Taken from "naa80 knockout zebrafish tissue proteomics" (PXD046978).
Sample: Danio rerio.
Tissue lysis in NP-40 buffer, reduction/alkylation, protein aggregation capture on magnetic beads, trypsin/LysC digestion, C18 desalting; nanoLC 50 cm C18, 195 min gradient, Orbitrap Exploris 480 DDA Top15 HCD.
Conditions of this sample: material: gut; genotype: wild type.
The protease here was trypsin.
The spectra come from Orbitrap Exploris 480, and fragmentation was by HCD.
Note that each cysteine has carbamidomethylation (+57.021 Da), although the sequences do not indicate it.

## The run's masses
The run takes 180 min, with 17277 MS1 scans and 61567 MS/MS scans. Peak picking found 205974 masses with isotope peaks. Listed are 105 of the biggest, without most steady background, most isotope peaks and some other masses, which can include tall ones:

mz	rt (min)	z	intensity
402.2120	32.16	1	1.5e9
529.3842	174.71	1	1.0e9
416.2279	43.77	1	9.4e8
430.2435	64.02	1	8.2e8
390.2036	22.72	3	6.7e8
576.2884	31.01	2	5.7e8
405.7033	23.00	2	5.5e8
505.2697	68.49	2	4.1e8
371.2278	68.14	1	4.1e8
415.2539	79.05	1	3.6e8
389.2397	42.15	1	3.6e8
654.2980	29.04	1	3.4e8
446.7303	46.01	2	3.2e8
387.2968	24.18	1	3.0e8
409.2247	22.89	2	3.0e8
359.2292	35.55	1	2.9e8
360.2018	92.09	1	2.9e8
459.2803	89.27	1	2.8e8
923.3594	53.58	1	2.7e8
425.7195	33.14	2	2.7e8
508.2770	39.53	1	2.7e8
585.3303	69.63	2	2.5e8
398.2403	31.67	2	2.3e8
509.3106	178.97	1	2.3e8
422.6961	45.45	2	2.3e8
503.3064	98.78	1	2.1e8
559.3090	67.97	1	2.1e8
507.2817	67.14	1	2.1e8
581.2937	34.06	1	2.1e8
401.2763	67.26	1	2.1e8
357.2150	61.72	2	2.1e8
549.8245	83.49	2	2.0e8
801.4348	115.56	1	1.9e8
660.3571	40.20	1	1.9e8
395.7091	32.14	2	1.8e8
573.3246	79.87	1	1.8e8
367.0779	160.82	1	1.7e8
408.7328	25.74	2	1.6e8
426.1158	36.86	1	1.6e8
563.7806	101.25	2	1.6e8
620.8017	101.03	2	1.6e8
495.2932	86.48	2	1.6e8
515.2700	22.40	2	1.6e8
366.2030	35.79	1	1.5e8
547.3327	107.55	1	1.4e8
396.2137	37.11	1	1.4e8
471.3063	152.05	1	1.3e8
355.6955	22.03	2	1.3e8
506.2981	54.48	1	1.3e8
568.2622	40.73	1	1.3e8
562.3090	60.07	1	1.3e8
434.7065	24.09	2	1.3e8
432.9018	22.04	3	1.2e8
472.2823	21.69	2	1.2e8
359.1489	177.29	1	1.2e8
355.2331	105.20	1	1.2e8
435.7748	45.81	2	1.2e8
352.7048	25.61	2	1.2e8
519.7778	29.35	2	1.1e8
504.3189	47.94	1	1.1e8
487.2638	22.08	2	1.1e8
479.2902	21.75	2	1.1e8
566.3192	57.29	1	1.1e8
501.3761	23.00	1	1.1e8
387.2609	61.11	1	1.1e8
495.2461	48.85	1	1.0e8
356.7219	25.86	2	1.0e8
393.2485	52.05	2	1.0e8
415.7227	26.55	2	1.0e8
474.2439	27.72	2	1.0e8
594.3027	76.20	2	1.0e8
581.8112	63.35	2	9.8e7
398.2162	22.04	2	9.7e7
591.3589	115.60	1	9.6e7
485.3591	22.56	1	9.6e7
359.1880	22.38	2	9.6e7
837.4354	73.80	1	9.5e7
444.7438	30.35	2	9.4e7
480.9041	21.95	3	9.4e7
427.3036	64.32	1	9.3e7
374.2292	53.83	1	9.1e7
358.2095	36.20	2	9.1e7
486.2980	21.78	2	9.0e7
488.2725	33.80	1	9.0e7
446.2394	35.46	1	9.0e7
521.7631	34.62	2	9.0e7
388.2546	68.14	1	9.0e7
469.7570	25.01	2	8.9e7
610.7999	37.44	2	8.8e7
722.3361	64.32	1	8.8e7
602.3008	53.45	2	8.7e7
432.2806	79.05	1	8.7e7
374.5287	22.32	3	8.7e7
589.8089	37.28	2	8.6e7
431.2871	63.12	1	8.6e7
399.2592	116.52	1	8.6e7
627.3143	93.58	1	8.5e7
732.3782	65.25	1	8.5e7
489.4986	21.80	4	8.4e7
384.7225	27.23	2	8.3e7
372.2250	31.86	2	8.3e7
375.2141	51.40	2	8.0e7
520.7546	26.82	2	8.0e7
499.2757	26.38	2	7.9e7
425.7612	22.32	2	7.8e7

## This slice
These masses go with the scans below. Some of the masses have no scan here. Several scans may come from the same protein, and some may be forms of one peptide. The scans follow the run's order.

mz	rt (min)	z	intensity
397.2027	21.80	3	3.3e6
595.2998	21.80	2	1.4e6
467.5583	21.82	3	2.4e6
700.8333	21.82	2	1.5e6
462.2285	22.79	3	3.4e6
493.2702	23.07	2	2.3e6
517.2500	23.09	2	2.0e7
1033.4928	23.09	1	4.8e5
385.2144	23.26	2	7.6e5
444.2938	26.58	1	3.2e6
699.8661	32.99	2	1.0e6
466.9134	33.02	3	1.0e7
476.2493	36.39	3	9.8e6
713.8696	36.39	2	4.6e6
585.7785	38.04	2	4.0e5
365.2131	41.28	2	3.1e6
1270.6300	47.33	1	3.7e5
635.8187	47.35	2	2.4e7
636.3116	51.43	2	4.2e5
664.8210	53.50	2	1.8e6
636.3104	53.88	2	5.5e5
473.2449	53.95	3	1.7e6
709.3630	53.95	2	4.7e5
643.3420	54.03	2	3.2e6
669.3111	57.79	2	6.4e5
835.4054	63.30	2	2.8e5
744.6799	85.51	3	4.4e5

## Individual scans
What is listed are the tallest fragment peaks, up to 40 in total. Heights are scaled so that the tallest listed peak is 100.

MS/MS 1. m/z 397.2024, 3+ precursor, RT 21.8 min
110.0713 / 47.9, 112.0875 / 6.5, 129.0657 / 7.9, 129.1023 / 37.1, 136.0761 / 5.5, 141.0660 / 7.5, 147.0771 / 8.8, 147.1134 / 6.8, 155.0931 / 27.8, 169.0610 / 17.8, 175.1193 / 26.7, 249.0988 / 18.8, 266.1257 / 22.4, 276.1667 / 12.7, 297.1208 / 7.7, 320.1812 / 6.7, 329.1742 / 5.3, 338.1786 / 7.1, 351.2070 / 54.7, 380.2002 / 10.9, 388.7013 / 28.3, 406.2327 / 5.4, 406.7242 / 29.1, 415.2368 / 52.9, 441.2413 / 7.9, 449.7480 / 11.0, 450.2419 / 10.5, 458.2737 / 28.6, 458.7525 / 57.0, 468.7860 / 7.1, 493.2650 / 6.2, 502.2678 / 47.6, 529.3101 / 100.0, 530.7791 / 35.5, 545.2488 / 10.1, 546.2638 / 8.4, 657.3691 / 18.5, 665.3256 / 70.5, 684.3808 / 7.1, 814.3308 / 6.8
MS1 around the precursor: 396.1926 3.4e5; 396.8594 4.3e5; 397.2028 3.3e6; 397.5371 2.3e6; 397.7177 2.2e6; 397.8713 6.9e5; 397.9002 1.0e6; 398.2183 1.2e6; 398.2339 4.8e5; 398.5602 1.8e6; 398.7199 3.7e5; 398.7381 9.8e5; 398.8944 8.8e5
Potential peptides:
1. EGSSQSRPSVR	firm, 99%
Annotation: 112.0875 [immonium R-NH3], 169.0610 [b2-H2O], 175.1193 [y1], 351.2070 [y6++], 406.2327 [y7-H2O++], 406.7242 [y7-NH3++], 415.2368 [y7++], 449.7480 [y8-H2O++], 450.2419 [y8-NH3++], 458.2737 [y4], 458.7525 [y8++], 493.2650 [y9-H2O++], 502.2678 [y9++], 530.7791 [y10++], 684.3808 [y6-NH3]

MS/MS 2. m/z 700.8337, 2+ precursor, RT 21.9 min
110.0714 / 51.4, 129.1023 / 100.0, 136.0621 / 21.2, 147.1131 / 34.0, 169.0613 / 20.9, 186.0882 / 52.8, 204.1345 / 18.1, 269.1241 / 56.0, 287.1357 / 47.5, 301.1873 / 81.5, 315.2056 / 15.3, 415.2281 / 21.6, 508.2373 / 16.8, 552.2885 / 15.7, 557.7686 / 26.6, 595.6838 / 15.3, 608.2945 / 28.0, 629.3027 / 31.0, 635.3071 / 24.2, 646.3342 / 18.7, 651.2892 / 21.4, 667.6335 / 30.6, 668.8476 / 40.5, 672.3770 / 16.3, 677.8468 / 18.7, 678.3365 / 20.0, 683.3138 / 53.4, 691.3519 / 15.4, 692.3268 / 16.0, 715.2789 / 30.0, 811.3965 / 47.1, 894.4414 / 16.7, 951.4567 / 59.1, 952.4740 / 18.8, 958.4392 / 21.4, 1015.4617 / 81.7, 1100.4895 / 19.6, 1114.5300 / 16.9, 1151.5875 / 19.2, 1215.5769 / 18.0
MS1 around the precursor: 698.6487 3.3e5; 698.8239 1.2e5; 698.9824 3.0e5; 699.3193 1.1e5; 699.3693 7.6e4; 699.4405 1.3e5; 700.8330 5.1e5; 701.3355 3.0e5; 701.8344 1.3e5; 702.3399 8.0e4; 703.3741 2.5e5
Potential peptides:
1. GQTVGM(+15.99)GTTHNPGK	firm, 99%
Annotation: 110.0714 [immonium H], 129.1023 [y1-H2O], 147.1131 [y1], 169.0613 [b2-NH3], 186.0882 [b2], 204.1345 [y2], 269.1241 [b3-H2O], 287.1357 [b3], 301.1873 [y3], 415.2281 [y4], 508.2373 [y10++], 552.2885 [y5], 557.7686 [y11++], 608.2945 [y12++], 692.3268 [parent-NH3++], 811.3965 [y8], 894.4414 [y9-CH4SO], 958.4392 [y9], 1015.4617 [y10], 1100.4895 [b11], 1114.5300 [y11], 1151.5875 [y12-CH4SO], 1215.5769 [y12]

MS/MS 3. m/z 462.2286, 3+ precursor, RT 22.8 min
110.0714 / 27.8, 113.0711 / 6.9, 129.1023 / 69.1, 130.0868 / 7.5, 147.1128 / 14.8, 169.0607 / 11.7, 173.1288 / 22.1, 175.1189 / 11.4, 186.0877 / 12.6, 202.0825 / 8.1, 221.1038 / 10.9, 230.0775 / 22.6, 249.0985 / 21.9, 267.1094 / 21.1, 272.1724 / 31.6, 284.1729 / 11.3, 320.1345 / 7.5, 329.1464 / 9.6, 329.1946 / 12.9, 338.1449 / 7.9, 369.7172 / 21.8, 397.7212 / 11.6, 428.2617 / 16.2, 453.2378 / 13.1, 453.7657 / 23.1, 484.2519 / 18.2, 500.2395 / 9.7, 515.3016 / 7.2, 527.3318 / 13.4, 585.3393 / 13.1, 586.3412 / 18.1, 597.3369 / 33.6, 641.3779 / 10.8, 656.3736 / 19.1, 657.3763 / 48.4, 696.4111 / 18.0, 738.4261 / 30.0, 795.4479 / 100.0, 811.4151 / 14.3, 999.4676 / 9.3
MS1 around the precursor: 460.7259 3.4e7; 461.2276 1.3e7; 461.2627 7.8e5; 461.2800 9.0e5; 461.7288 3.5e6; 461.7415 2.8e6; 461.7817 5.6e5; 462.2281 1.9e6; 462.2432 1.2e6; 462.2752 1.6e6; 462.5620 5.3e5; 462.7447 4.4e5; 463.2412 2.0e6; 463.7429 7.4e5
Compared with scan 2, this peptide measures about 15.99 Da lighter. Recurring here: that scan's b2, y1 and y8. Moved by the same mass, divided by the ion's charge: scan 2's y10 to 999.4676, y10++ to 500.2395.
Potential peptides:
1. GQTVGMGTTHNPGK	good, 90%
Annotation: 110.0714 [immonium H], 129.1023 [y1-H2O], 130.0868 [y1-NH3], 147.1128 [y1], 169.0607 [b2-NH3], 186.0877 [b2], 500.2395 [y10++], 811.4151 [y8], 999.4676 [y10]

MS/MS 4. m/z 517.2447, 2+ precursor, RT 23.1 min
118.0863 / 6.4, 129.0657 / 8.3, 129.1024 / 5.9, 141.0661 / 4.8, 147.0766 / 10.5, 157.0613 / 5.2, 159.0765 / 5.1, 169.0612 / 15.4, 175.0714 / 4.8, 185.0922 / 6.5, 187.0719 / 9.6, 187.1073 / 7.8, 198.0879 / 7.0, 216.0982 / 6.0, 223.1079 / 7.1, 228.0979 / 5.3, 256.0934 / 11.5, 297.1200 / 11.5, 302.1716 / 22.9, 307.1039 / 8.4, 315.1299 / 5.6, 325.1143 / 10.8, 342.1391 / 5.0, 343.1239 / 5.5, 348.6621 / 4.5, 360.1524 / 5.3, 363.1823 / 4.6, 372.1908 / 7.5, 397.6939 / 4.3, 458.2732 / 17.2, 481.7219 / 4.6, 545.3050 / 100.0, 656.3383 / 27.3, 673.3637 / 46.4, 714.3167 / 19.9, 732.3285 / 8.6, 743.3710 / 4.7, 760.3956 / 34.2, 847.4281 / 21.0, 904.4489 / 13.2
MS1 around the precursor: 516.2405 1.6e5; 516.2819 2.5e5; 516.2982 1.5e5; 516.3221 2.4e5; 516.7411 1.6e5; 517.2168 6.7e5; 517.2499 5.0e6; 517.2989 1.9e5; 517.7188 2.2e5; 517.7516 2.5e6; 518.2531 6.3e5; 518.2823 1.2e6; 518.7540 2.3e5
Potential peptides:
1. EGSSQSRPSV	good, 90%
Annotation: 118.0863 [y1], 147.0766 [int. SS-CO], 157.0613 [int. SS-H2O], 159.0765 [a2], 169.0612 [b2-H2O], 175.0714 [int. SS], 185.0922 [int. PS], 187.0719 [b2], 187.1073 [y2-H2O], 198.0879 [int. SQ-H2O], 216.0982 [int. SQ], 256.0934 [b3-H2O], 302.1716 [y3], 343.1239 [b4-H2O], 360.1524 [int. GSSQ], 372.1908 [y7-NH3++], 458.2732 [y4], 545.3050 [y5], 656.3383 [y6-NH3], 673.3637 [y6], 714.3167 [b7-H2O], 732.3285 [b7], 743.3710 [y7-NH3], 760.3956 [y7], 847.4281 [y8], 904.4489 [y9]

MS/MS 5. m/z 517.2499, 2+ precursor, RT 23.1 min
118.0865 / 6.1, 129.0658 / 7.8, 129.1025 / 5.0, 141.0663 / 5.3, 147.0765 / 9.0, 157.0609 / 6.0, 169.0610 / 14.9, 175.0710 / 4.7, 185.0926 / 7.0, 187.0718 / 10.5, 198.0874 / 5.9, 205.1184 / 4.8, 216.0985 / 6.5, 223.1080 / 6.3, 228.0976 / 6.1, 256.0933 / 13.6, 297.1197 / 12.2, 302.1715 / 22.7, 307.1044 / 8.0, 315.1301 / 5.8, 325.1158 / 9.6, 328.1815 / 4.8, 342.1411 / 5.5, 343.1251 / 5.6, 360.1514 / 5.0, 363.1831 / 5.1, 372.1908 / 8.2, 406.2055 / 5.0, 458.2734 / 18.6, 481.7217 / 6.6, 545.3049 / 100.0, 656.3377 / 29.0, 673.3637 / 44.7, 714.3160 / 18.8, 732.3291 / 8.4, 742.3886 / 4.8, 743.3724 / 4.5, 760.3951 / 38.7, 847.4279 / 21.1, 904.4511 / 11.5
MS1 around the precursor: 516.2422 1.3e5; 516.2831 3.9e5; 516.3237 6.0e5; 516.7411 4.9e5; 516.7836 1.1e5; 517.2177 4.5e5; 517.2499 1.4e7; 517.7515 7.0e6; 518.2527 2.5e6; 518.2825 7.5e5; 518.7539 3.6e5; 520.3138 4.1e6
Same precursor as scan 4 and at about the same time. The peaks in common include that scan's y1, y3, y4, y5, y6, y7, y8 and y9.
Potential peptides:
1. EGSSQSRPSV	firm, 99%
Annotation: 118.0865 [y1], 147.0765 [int. SS-CO], 157.0609 [int. SS-H2O], 169.0610 [b2-H2O], 175.0710 [int. SS], 185.0926 [int. PS], 187.0718 [b2], 198.0874 [int. SQ-H2O], 205.1184 [y2], 216.0985 [int. SQ], 256.0933 [b3-H2O], 302.1715 [y3], 328.1815 [y6-H2O++], 343.1251 [b4-H2O], 360.1514 [int. GSSQ], 372.1908 [y7-NH3++], 458.2734 [y4], 545.3049 [y5], 656.3377 [y6-NH3], 673.3637 [y6], 714.3160 [b7-H2O], 732.3291 [b7], 742.3886 [y7-H2O], 743.3724 [y7-NH3], 760.3951 [y7], 847.4279 [y8], 904.4511 [y9]

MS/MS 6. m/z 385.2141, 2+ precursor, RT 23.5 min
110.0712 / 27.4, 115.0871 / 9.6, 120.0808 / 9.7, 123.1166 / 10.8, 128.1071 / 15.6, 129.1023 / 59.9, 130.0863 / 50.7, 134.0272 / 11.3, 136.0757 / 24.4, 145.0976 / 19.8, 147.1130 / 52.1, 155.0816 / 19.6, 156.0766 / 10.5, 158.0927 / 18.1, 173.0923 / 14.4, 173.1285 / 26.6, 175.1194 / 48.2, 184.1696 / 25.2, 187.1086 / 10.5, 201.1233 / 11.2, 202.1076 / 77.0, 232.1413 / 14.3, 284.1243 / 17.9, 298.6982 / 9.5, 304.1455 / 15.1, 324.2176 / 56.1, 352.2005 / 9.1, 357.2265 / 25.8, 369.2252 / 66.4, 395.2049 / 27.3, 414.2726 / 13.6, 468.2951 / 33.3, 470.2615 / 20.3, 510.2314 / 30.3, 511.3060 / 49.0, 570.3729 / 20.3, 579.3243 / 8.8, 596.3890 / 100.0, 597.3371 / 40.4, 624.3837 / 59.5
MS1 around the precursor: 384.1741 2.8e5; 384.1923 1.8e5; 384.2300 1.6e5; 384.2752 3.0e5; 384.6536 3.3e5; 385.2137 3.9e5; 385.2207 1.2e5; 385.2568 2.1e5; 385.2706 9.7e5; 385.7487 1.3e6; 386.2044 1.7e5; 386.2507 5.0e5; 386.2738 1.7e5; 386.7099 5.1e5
Potential peptides:
1. ATEVPPR	firm, 98%
Annotation: 145.0976 [a2], 155.0816 [b2-H2O], 158.0927 [y1-NH3], 173.0923 [b2], 175.1194 [y1], 284.1243 [b3-H2O], 352.2005 [y3-NH3], 369.2252 [y3], 468.2951 [y4], 579.3243 [y5-H2O], 597.3371 [y5]

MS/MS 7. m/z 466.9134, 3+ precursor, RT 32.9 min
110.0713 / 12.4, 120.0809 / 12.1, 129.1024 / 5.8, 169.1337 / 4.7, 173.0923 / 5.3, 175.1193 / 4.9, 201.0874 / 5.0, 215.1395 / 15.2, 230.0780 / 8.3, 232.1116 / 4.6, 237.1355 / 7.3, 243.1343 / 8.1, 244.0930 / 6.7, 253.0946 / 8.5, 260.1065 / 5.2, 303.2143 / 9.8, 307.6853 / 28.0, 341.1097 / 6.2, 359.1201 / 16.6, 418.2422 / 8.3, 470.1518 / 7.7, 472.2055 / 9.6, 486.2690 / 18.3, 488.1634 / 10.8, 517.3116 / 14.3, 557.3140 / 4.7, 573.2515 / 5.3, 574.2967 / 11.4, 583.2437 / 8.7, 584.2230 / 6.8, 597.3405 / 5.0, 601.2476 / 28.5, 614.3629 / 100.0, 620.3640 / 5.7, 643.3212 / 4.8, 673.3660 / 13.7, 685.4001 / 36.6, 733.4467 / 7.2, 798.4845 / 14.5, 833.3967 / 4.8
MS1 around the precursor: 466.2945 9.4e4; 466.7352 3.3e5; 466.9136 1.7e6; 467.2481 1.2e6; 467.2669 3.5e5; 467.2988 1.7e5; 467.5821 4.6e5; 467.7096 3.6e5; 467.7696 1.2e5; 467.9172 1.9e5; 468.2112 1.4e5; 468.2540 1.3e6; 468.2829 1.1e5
Potential peptides:
1. IEDNELAPVDRK	firm, 99%
Annotation: 129.1024 [y1-H2O], 215.1395 [a2], 230.0780 [int. DN], 243.1343 [b2], 244.0930 [int. NE], 303.2143 [y2], 307.6853 [y5++], 341.1097 [int. EDN-H2O], 359.1201 [int. EDN], 418.2422 [y3], 472.2055 [b4], 488.1634 [int. EDNE], 517.3116 [y4], 573.2515 [a5], 584.2230 [b5-NH3], 597.3405 [y5-NH3], 601.2476 [b5], 614.3629 [y5], 643.3212 [y11++], 685.4001 [y6], 798.4845 [y7]

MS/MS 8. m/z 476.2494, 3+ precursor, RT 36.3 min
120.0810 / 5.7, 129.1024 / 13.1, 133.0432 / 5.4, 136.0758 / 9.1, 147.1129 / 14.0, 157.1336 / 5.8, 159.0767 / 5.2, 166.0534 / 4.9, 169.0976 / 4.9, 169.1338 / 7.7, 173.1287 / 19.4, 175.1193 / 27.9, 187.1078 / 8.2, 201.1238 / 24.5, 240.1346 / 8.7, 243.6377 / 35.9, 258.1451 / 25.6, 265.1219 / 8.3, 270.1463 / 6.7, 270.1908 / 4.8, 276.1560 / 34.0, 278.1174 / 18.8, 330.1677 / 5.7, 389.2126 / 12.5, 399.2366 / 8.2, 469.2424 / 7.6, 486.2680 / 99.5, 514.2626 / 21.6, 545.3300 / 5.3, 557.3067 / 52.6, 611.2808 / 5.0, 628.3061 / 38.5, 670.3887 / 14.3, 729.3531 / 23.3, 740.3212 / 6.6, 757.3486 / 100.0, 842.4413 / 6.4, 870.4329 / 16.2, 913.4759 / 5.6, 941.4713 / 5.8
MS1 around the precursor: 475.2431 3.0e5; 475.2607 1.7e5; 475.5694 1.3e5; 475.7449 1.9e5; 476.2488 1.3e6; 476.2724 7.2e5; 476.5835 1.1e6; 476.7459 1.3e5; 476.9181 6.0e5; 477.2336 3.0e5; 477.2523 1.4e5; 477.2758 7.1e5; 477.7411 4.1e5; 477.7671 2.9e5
Potential peptides:
1. RIEDNELAPVDR	firm, 99%
Annotation: 169.0976 [int. AP], 175.1193 [y1], 243.6377 [y4++], 270.1908 [b2], 389.2126 [y3], 399.2366 [b3], 469.2424 [y4-NH3], 486.2680 [y4], 514.2626 [b4], 557.3067 [y5], 611.2808 [b5-NH3], 628.3061 [b5], 670.3887 [y6], 729.3531 [a6], 740.3212 [b6-NH3], 757.3486 [b6], 842.4413 [a7], 870.4329 [b7], 913.4759 [y8], 941.4713 [b8]

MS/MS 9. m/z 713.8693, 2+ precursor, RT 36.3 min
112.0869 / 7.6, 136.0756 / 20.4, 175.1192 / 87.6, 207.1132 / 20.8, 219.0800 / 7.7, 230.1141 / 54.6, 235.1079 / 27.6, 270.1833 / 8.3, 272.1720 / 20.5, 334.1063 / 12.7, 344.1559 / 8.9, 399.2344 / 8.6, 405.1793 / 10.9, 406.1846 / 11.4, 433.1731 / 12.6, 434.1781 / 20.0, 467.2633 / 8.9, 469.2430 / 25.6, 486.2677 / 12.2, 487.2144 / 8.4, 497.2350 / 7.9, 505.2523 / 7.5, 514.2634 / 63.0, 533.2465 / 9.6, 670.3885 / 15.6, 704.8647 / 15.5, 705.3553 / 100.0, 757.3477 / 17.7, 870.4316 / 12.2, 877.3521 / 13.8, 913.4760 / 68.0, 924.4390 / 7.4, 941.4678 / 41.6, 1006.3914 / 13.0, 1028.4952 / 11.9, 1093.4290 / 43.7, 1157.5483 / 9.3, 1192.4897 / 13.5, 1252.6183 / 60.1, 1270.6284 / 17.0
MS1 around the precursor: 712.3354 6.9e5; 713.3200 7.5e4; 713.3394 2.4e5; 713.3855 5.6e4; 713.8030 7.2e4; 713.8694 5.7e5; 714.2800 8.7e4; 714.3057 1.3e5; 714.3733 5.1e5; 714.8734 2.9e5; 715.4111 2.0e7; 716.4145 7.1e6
Same neutral mass as scan 8, at another charge and at about the same time. Recurring here: scan 8's b4, b6, b7, b8, y1, y4, y6 and y8.
Potential peptides:
1. RIEDNELAPVDR	firm, 99%
Annotation: 112.0869 [immonium R-NH3], 175.1192 [y1], 399.2344 [b3], 469.2430 [y4-NH3], 486.2677 [y4], 497.2350 [b4-NH3], 514.2634 [b4], 670.3885 [y6], 704.8647 [parent-H2O++], 705.3553 [parent-NH3++], 757.3477 [b6], 870.4316 [b7], 913.4760 [y8], 924.4390 [b8-NH3], 941.4678 [b8], 1028.4952 [y9], 1157.5483 [y10], 1252.6183 [b11], 1270.6284 [y11]

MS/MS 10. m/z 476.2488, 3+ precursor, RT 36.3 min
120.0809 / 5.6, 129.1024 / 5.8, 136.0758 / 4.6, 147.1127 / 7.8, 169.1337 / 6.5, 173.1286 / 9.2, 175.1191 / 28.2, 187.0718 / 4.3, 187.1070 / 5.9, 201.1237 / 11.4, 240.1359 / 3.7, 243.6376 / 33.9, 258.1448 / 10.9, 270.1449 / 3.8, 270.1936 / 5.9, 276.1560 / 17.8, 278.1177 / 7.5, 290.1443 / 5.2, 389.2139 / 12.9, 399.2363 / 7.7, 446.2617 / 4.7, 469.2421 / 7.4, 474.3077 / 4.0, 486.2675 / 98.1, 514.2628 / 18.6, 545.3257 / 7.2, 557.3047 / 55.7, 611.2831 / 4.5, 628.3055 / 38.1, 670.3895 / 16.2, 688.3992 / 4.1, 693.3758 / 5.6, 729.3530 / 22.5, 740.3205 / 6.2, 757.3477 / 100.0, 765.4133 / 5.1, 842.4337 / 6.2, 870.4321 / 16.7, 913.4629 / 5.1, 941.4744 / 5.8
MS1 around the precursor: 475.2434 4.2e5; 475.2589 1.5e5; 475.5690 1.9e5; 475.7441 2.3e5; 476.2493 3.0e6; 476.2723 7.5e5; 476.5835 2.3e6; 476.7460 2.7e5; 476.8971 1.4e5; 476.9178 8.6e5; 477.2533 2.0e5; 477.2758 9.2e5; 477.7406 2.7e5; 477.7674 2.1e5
Same neutral mass as scan 9, in a different charge state and at about the same time. Recurring here: that scan's b3, b4, b6, b7, b8, y1, y4 and y6.
Potential peptides:
1. RIEDNELAPVDR	firm, 99%
Annotation: 175.1191 [y1], 243.6376 [y4++], 270.1936 [b2], 290.1443 [y2], 389.2139 [y3], 399.2363 [b3], 469.2421 [y4-NH3], 486.2675 [y4], 514.2628 [b4], 557.3047 [y5], 611.2831 [b5-NH3], 628.3055 [b5], 670.3895 [y6], 729.3530 [a6], 740.3205 [b6-NH3], 757.3477 [b6], 842.4337 [a7], 870.4321 [b7], 941.4744 [b8]

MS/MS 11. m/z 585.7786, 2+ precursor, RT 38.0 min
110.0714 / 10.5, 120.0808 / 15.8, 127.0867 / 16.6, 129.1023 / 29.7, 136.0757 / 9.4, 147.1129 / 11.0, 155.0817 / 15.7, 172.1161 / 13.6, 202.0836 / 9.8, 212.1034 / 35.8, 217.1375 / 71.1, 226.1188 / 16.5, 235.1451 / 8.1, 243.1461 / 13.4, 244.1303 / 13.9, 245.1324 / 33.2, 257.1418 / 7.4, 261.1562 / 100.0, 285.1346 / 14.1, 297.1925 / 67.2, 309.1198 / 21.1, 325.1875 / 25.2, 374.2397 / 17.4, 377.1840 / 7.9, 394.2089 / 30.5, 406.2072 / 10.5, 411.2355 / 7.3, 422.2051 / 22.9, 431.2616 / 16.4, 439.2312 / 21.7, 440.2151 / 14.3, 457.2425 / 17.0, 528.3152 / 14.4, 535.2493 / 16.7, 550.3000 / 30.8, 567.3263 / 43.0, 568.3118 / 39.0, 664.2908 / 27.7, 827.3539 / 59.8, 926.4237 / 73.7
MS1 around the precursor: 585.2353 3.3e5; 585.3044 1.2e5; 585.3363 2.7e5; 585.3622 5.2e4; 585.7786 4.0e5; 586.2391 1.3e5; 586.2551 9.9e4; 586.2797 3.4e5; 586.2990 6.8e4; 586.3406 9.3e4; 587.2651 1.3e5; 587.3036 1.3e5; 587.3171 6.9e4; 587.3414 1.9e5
Potential peptides:
1. MIVYEEGSSR	good, 95%
Annotation: 136.0757 [immonium Y], 217.1375 [a2], 245.1324 [b2], 406.2072 [y4], 535.2493 [y5], 664.2908 [y6], 827.3539 [y7], 926.4237 [y8]

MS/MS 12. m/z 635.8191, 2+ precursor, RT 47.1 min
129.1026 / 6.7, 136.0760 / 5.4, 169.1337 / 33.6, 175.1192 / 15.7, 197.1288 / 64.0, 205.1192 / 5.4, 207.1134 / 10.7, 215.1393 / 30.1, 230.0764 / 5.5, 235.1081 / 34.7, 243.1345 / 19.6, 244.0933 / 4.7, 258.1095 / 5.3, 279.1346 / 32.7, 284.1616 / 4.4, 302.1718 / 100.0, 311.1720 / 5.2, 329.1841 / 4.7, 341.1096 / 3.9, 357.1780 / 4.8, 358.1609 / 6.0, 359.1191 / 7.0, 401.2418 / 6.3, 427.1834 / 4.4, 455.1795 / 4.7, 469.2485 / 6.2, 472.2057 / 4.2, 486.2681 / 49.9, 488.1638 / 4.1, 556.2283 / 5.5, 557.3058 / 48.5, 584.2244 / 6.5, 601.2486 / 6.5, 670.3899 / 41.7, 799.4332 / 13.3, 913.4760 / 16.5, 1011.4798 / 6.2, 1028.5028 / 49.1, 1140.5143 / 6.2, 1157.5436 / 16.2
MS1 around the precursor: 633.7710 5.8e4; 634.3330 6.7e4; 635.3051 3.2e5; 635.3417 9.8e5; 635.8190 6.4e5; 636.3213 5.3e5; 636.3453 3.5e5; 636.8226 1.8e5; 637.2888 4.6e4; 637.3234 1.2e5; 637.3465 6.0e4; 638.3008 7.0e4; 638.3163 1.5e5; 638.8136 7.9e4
Relative to scan 7, this peptide measures about 128.09 Da lighter. Shared peaks include scan 7's b2, b4 and b5. Moved by the same mass: that scan's y2 to 175.1192 (y1 here), y5 to 486.2681 (y4 here), y6 to 557.3058 (y5 here), y7 to 670.3899 (y6 here).
Potential peptides:
1. IEDNELAPVDR	firm, 99%
Annotation: 169.1337 [int. PV-CO], 175.1192 [y1], 197.1288 [int. PV], 215.1393 [a2], 230.0764 [int. DN], 243.1345 [b2], 244.0933 [int. NE], 341.1096 [int. EDN-H2O], 357.1780 [int. NEL], 358.1609 [b3], 359.1191 [int. EDN], 455.1795 [b4-NH3], 472.2057 [b4], 486.2681 [y4], 488.1638 [int. EDNE], 557.3058 [y5], 584.2244 [b5-NH3], 601.2486 [b5], 670.3899 [y6], 799.4332 [y7], 913.4760 [y8], 1011.4798 [y9-NH3], 1028.5028 [y9], 1140.5143 [y10-NH3], 1157.5436 [y10]

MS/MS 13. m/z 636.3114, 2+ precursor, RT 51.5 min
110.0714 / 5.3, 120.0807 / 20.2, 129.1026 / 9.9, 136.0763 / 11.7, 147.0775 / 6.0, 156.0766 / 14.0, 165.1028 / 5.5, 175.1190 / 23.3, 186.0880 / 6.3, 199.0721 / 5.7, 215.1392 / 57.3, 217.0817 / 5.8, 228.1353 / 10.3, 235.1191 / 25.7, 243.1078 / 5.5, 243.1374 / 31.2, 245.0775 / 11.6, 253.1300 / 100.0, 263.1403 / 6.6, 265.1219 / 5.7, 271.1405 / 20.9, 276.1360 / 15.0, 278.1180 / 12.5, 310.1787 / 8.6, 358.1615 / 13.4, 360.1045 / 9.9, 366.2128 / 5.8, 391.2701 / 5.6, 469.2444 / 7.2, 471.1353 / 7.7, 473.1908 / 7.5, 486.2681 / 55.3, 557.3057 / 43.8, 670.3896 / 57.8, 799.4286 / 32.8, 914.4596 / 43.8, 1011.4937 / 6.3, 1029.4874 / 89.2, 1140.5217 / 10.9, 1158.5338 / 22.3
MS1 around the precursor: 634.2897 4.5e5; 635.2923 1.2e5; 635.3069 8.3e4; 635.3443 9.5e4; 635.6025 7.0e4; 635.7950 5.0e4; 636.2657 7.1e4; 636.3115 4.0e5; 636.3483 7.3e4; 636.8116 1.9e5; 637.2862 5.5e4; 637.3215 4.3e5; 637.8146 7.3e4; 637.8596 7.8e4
Against scan 12, this peptide measures about 0.98 Da heavier. The peaks in common include that scan's b2, b3, y1, y4, y5, y6 and y7. Moved by the same mass: scan 12's b4 to 473.1908, y8 to 914.4596, y9 to 1029.4874, y10 to 1158.5338.
Potential peptides:
1. IEDN(+0.98)ELAPVDR	firm, 99%
Annotation: 175.1190 [y1], 215.1392 [a2], 217.0817 [int. ED-CO], 243.1374 [b2], 245.0775 [int. ED], 358.1615 [b3], 360.1045 [int. EDN(+0.98)], 469.2444 [y4-NH3], 473.1908 [b4], 486.2681 [y4], 557.3057 [y5], 670.3896 [y6], 799.4286 [y7], 914.4596 [y8], 1029.4874 [y9], 1140.5217 [y10-H2O], 1158.5338 [y10]

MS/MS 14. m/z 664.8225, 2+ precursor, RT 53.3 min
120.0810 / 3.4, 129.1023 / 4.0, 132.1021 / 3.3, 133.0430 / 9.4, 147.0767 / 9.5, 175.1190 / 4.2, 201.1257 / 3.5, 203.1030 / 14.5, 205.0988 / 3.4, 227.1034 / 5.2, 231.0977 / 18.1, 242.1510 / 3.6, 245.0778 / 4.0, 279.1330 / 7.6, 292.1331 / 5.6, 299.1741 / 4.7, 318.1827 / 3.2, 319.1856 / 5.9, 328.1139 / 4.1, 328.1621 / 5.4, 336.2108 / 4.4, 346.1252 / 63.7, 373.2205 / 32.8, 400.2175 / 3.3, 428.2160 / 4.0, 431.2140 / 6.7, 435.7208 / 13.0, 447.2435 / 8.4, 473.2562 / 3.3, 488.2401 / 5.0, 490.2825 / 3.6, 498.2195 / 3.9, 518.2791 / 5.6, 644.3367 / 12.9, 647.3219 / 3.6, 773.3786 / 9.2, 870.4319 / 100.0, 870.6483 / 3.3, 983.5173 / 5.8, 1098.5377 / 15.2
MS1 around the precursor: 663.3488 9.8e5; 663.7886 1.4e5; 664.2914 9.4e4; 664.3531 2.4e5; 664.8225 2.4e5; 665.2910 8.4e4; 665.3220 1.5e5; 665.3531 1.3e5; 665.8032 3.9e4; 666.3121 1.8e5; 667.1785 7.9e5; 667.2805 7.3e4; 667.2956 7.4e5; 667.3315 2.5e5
Potential peptides:
1. TEDLPEGVDPTR	firm, 99%
Annotation: 175.1190 [y1], 203.1030 [a2], 227.1034 [int. PE], 231.0977 [b2], 245.0778 [int. ED], 328.1139 [b3-H2O], 346.1252 [b3], 373.2205 [y3], 435.7208 [y8++], 498.2195 [int. PEGVD], 644.3367 [y6], 773.3786 [y7], 870.4319 [y8], 983.5173 [y9], 1098.5377 [y10]

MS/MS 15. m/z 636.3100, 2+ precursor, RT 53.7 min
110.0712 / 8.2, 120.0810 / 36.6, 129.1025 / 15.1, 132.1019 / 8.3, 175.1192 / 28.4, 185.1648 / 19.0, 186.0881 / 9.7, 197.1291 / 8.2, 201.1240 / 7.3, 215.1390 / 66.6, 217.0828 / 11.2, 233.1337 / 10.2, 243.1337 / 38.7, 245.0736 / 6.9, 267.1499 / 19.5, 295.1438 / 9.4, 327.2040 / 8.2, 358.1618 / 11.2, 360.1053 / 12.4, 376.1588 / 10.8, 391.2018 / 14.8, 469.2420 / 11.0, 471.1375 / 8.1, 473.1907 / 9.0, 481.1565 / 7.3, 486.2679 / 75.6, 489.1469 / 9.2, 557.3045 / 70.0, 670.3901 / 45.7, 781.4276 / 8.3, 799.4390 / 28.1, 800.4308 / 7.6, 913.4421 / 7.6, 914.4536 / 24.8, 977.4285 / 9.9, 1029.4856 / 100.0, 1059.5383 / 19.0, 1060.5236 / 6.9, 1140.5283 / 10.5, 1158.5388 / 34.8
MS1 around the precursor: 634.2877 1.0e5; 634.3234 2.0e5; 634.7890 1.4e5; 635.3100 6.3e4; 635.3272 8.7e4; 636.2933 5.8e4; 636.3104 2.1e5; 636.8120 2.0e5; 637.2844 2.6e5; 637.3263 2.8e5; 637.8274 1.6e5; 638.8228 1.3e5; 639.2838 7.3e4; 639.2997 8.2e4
The same precursor as scan 13, but 2 min later. Recurring here: scan 13's y1, y4, y5, y6, y7, y8, y9 and y10.
Potential peptides:
1. IEDN(+0.98)ELAPVDR	firm, 99%
Annotation: 175.1192 [y1], 197.1291 [int. PV], 215.1390 [a2], 243.1337 [b2], 358.1618 [b3], 360.1053 [int. EDN(+0.98)], 469.2420 [y4-NH3], 473.1907 [b4], 486.2679 [y4], 489.1469 [int. EDN(+0.98)E], 557.3045 [y5], 670.3901 [y6], 781.4276 [y7-H2O], 799.4390 [y7], 914.4536 [y8], 1029.4856 [y9], 1140.5283 [y10-H2O], 1158.5388 [y10]

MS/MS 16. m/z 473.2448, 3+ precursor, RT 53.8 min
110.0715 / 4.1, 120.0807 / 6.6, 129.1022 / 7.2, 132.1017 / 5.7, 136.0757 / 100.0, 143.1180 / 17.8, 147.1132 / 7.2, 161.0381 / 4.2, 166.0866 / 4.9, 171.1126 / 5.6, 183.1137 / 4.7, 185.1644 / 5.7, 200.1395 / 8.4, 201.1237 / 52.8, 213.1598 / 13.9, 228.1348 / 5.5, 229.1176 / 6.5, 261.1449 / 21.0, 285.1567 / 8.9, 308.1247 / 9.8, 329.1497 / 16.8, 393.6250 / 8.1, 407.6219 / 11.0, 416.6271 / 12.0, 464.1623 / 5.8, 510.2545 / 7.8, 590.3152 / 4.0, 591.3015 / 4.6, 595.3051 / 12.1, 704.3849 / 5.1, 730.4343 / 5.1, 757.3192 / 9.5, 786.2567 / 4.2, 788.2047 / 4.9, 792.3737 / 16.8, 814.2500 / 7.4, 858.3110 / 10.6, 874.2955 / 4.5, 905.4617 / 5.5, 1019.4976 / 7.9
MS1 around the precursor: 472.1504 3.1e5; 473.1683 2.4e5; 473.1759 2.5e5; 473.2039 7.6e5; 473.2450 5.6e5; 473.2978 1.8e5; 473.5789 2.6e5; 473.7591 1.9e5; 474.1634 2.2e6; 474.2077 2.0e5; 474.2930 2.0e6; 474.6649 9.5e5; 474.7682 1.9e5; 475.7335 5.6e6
Potential peptides:
1. DLGINLSDKDAEK	firm, 99%
Annotation: 129.1022 [y1-H2O], 147.1132 [y1], 201.1237 [a2], 229.1176 [b2], 285.1567 [int. GIN], 510.2545 [y9++], 590.3152 [y5], 595.3051 [y11++], 792.3737 [y7], 905.4617 [y8], 1019.4976 [y9]

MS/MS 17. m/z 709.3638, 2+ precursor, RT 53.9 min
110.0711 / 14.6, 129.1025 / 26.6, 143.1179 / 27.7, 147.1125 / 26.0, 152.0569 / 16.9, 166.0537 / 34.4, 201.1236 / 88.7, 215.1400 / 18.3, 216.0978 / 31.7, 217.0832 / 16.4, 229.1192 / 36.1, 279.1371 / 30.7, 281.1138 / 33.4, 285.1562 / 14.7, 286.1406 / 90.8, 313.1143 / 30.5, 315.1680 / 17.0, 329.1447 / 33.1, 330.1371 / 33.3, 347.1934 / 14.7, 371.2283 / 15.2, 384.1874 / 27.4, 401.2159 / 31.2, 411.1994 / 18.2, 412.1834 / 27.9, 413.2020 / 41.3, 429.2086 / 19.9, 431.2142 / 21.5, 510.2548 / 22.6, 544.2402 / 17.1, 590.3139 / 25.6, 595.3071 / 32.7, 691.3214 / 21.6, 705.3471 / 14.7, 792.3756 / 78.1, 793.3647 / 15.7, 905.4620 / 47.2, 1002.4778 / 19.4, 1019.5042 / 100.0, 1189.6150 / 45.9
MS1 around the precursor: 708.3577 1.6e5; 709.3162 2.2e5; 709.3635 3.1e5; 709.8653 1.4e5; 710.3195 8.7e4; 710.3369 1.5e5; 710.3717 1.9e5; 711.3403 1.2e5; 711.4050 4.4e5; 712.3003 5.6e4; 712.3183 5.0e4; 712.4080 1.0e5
The same neutral mass as scan 16, at another charge and at about the same time. Recurring here: that scan's b2, y1, y5, y7, y8, y9, y9++ and y11++.
Potential peptides:
1. DLGINLSDKDAEK	firm, 99%
Annotation: 129.1025 [y1-H2O], 147.1125 [y1], 201.1236 [a2], 229.1192 [b2], 285.1562 [int. GIN], 286.1406 [b3], 315.1680 [int. NLS], 347.1934 [y3], 510.2548 [y9++], 590.3139 [y5], 595.3071 [y11++], 705.3471 [y6], 792.3756 [y7], 905.4620 [y8], 1002.4778 [y9-NH3], 1019.5042 [y9], 1189.6150 [y11]

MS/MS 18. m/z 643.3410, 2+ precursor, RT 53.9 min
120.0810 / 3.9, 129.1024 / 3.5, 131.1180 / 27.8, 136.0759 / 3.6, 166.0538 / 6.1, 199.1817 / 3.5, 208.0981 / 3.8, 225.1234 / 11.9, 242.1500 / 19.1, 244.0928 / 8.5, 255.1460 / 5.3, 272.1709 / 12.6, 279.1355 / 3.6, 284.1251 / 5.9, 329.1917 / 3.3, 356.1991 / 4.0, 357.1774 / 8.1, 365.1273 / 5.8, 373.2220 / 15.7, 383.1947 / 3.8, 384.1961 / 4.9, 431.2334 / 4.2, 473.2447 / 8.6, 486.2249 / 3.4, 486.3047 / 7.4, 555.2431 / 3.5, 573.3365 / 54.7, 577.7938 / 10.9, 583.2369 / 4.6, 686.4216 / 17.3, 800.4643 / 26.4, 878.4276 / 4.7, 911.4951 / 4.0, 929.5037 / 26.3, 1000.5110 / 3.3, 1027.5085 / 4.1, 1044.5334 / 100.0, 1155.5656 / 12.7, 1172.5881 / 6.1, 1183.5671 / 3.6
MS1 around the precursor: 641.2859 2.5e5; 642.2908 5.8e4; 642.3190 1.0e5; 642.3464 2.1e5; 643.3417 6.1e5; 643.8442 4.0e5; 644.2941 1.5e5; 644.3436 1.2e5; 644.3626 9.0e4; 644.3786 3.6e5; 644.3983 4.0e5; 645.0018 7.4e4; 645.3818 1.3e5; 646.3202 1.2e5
Potential peptides:
1. LQDENISITPR	firm, 99%
Annotation: 225.1234 [b2-NH3], 242.1500 [b2], 244.0928 [int. QD], 255.1460 [y2-NH3], 272.1709 [y2], 357.1774 [b3], 373.2220 [y3], 486.2249 [b4], 486.3047 [y4], 573.3365 [y5], 577.7938 [y10-H2O++], 583.2369 [b5-NH3], 686.4216 [y6], 800.4643 [y7], 911.4951 [y8-H2O], 929.5037 [y8], 1027.5085 [y9-NH3], 1044.5334 [y9], 1155.5656 [y10-NH3], 1172.5881 [y10]

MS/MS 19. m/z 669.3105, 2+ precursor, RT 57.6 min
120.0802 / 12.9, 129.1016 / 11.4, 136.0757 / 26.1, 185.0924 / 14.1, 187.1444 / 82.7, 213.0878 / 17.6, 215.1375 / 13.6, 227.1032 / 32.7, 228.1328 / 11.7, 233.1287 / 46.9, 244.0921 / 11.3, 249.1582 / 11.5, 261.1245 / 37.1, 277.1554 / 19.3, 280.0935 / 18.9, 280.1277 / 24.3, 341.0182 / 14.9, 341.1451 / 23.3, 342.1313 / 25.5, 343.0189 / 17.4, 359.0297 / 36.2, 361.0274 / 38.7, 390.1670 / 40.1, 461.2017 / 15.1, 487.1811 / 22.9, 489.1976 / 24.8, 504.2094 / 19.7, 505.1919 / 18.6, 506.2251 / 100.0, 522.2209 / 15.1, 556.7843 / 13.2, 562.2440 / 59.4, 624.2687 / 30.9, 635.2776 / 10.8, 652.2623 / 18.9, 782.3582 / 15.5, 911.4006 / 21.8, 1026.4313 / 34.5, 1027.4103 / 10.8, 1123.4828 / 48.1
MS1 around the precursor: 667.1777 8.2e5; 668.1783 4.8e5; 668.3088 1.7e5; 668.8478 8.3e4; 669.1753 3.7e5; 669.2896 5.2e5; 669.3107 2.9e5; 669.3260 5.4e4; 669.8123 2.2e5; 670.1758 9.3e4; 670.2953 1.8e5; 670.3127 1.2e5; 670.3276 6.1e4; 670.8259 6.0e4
Potential peptides:
1. TIPDEFTEEEK	firm, 99%
Annotation: 120.0802 [immonium F], 129.1016 [y1-H2O], 187.1444 [a2], 215.1375 [b2], 342.1313 [int. PDE], 489.1976 [int. PDEF], 562.2440 [y9++], 782.3582 [y6], 911.4006 [y7], 1026.4313 [y8], 1123.4828 [y9]

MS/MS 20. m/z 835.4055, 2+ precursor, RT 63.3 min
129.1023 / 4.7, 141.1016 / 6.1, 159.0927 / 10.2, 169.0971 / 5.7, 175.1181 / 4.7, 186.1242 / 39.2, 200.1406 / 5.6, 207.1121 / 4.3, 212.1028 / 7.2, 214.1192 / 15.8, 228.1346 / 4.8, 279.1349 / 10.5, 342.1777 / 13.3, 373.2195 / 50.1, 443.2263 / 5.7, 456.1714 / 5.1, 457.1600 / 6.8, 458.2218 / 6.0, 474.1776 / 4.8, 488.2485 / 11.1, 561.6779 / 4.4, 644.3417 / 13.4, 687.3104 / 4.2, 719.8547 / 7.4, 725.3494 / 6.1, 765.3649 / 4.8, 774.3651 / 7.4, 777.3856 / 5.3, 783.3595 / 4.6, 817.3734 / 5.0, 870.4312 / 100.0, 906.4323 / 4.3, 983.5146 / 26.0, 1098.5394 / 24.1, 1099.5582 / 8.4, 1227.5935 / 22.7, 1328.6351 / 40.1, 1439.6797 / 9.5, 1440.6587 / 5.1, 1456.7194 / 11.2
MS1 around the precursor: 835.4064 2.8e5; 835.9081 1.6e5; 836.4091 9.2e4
Compared with scan 14, this peptide measures about 341.17 Da heavier. Shared peaks include scan 14's y1, y3, y6, y8, y9 and y10.
Potential peptides:
1. NVQTEDLPEGVDPTR	firm, 99%
Annotation: 175.1181 [y1], 186.1242 [a2], 200.1406 [int. VQ-CO], 214.1192 [b2], 228.1346 [int. VQ], 342.1777 [b3], 373.2195 [y3], 443.2263 [b4], 458.2218 [int. VQTE], 488.2485 [y4], 644.3417 [y6], 719.8547 [y13-H2O++], 783.3595 [b7-NH3], 870.4312 [y8], 983.5146 [y9], 1098.5394 [y10], 1227.5935 [y11], 1328.6351 [y12], 1439.6797 [y13-NH3]

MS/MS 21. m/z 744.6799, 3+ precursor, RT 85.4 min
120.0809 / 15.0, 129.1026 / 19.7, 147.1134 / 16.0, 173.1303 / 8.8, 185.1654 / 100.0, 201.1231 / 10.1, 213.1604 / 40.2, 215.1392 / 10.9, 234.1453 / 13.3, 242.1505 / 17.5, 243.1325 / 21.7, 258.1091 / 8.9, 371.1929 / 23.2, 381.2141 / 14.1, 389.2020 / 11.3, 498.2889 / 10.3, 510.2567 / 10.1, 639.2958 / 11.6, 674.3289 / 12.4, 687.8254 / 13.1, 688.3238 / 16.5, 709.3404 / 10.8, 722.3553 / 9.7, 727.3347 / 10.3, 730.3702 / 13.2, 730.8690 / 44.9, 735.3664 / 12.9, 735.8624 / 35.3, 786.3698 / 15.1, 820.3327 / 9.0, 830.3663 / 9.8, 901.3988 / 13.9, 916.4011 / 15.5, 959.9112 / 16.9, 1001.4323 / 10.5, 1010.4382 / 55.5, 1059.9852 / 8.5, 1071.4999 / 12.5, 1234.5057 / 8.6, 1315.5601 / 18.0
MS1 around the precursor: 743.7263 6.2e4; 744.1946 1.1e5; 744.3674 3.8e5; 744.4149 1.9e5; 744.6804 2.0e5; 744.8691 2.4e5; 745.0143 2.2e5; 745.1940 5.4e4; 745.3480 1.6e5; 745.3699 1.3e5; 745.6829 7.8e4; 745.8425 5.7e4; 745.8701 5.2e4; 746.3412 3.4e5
Potential peptides:
1. IVTSGDTDKDEGLDFEEFSK	firm, 99%
Annotation: 120.0809 [immonium F], 129.1026 [y1-H2O], 147.1134 [y1], 173.1303 [int. VT-CO], 185.1654 [a2], 201.1231 [int. VT], 213.1604 [b2], 234.1453 [y2], 381.2141 [y3], 510.2567 [y4], 639.2958 [y5], 674.3289 [b7], 786.3698 [y6], 830.3663 [y14++], 901.3988 [y7], 916.4011 [y16++], 959.9112 [y17++], 1001.4323 [y18-H2O++], 1010.4382 [y18++], 1059.9852 [y19++], 1071.4999 [y9], 1315.5601 [y11]

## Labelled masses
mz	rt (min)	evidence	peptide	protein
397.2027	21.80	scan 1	EGSSQSRPSVR	vil1
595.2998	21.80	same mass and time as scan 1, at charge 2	EGSSQSRPSVR	vil1
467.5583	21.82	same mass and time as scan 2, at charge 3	GQTVGM(+15.99)GTTHNPGK	vil1
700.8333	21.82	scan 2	GQTVGM(+15.99)GTTHNPGK	vil1
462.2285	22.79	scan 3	GQTVGMGTTHNPGK	vil1
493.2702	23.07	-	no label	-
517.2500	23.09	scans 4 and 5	EGSSQSRPSV	vil1
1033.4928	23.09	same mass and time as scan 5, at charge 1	EGSSQSRPSV	vil1
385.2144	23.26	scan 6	ATEVPPR	vil1
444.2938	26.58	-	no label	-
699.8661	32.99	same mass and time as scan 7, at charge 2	IEDNELAPVDRK	vil1
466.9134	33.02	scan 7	IEDNELAPVDRK	vil1
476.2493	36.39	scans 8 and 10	RIEDNELAPVDR	vil1
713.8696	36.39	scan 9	RIEDNELAPVDR	vil1
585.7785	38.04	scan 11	MIVYEEGSSR	vil1
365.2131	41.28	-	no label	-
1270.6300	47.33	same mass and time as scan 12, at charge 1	IEDNELAPVDR	vil1
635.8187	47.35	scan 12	IEDNELAPVDR	vil1
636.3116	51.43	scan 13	IEDN(+0.98)ELAPVDR	vil1
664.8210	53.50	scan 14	TEDLPEGVDPTR	vil1
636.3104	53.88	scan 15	IEDN(+0.98)ELAPVDR	vil1
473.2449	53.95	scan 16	DLGINLSDKDAEK	slc25a24
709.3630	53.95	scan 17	DLGINLSDKDAEK	slc25a24
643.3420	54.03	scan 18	LQDENISITPR	vil1
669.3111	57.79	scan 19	TIPDEFTEEEK	slc25a24
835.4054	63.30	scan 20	NVQTEDLPEGVDPTR	vil1
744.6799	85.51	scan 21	IVTSGDTDKDEGLDFEEFSK	slc25a24

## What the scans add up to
- Scans 1, 2, 3, 4, 5, 6, 7, 8, 9, 10, 11, 12, 13, 14, 15, 18 and 20: 11 peptides of Villin-1 (vil1, F1QVU3). These scans cover residues 355-368, 406-418, 498-518, 532-538, 612-622 and 781-795 of its 834 residues.
- Scans 16, 17, 19 and 21: 3 peptides of Mitochondrial adenyl nucleotide antiporter SLC25A24 (slc25a24, Q66L49). These scans cover residues 64-83, 118-130 and 180-190 of its 477 residues.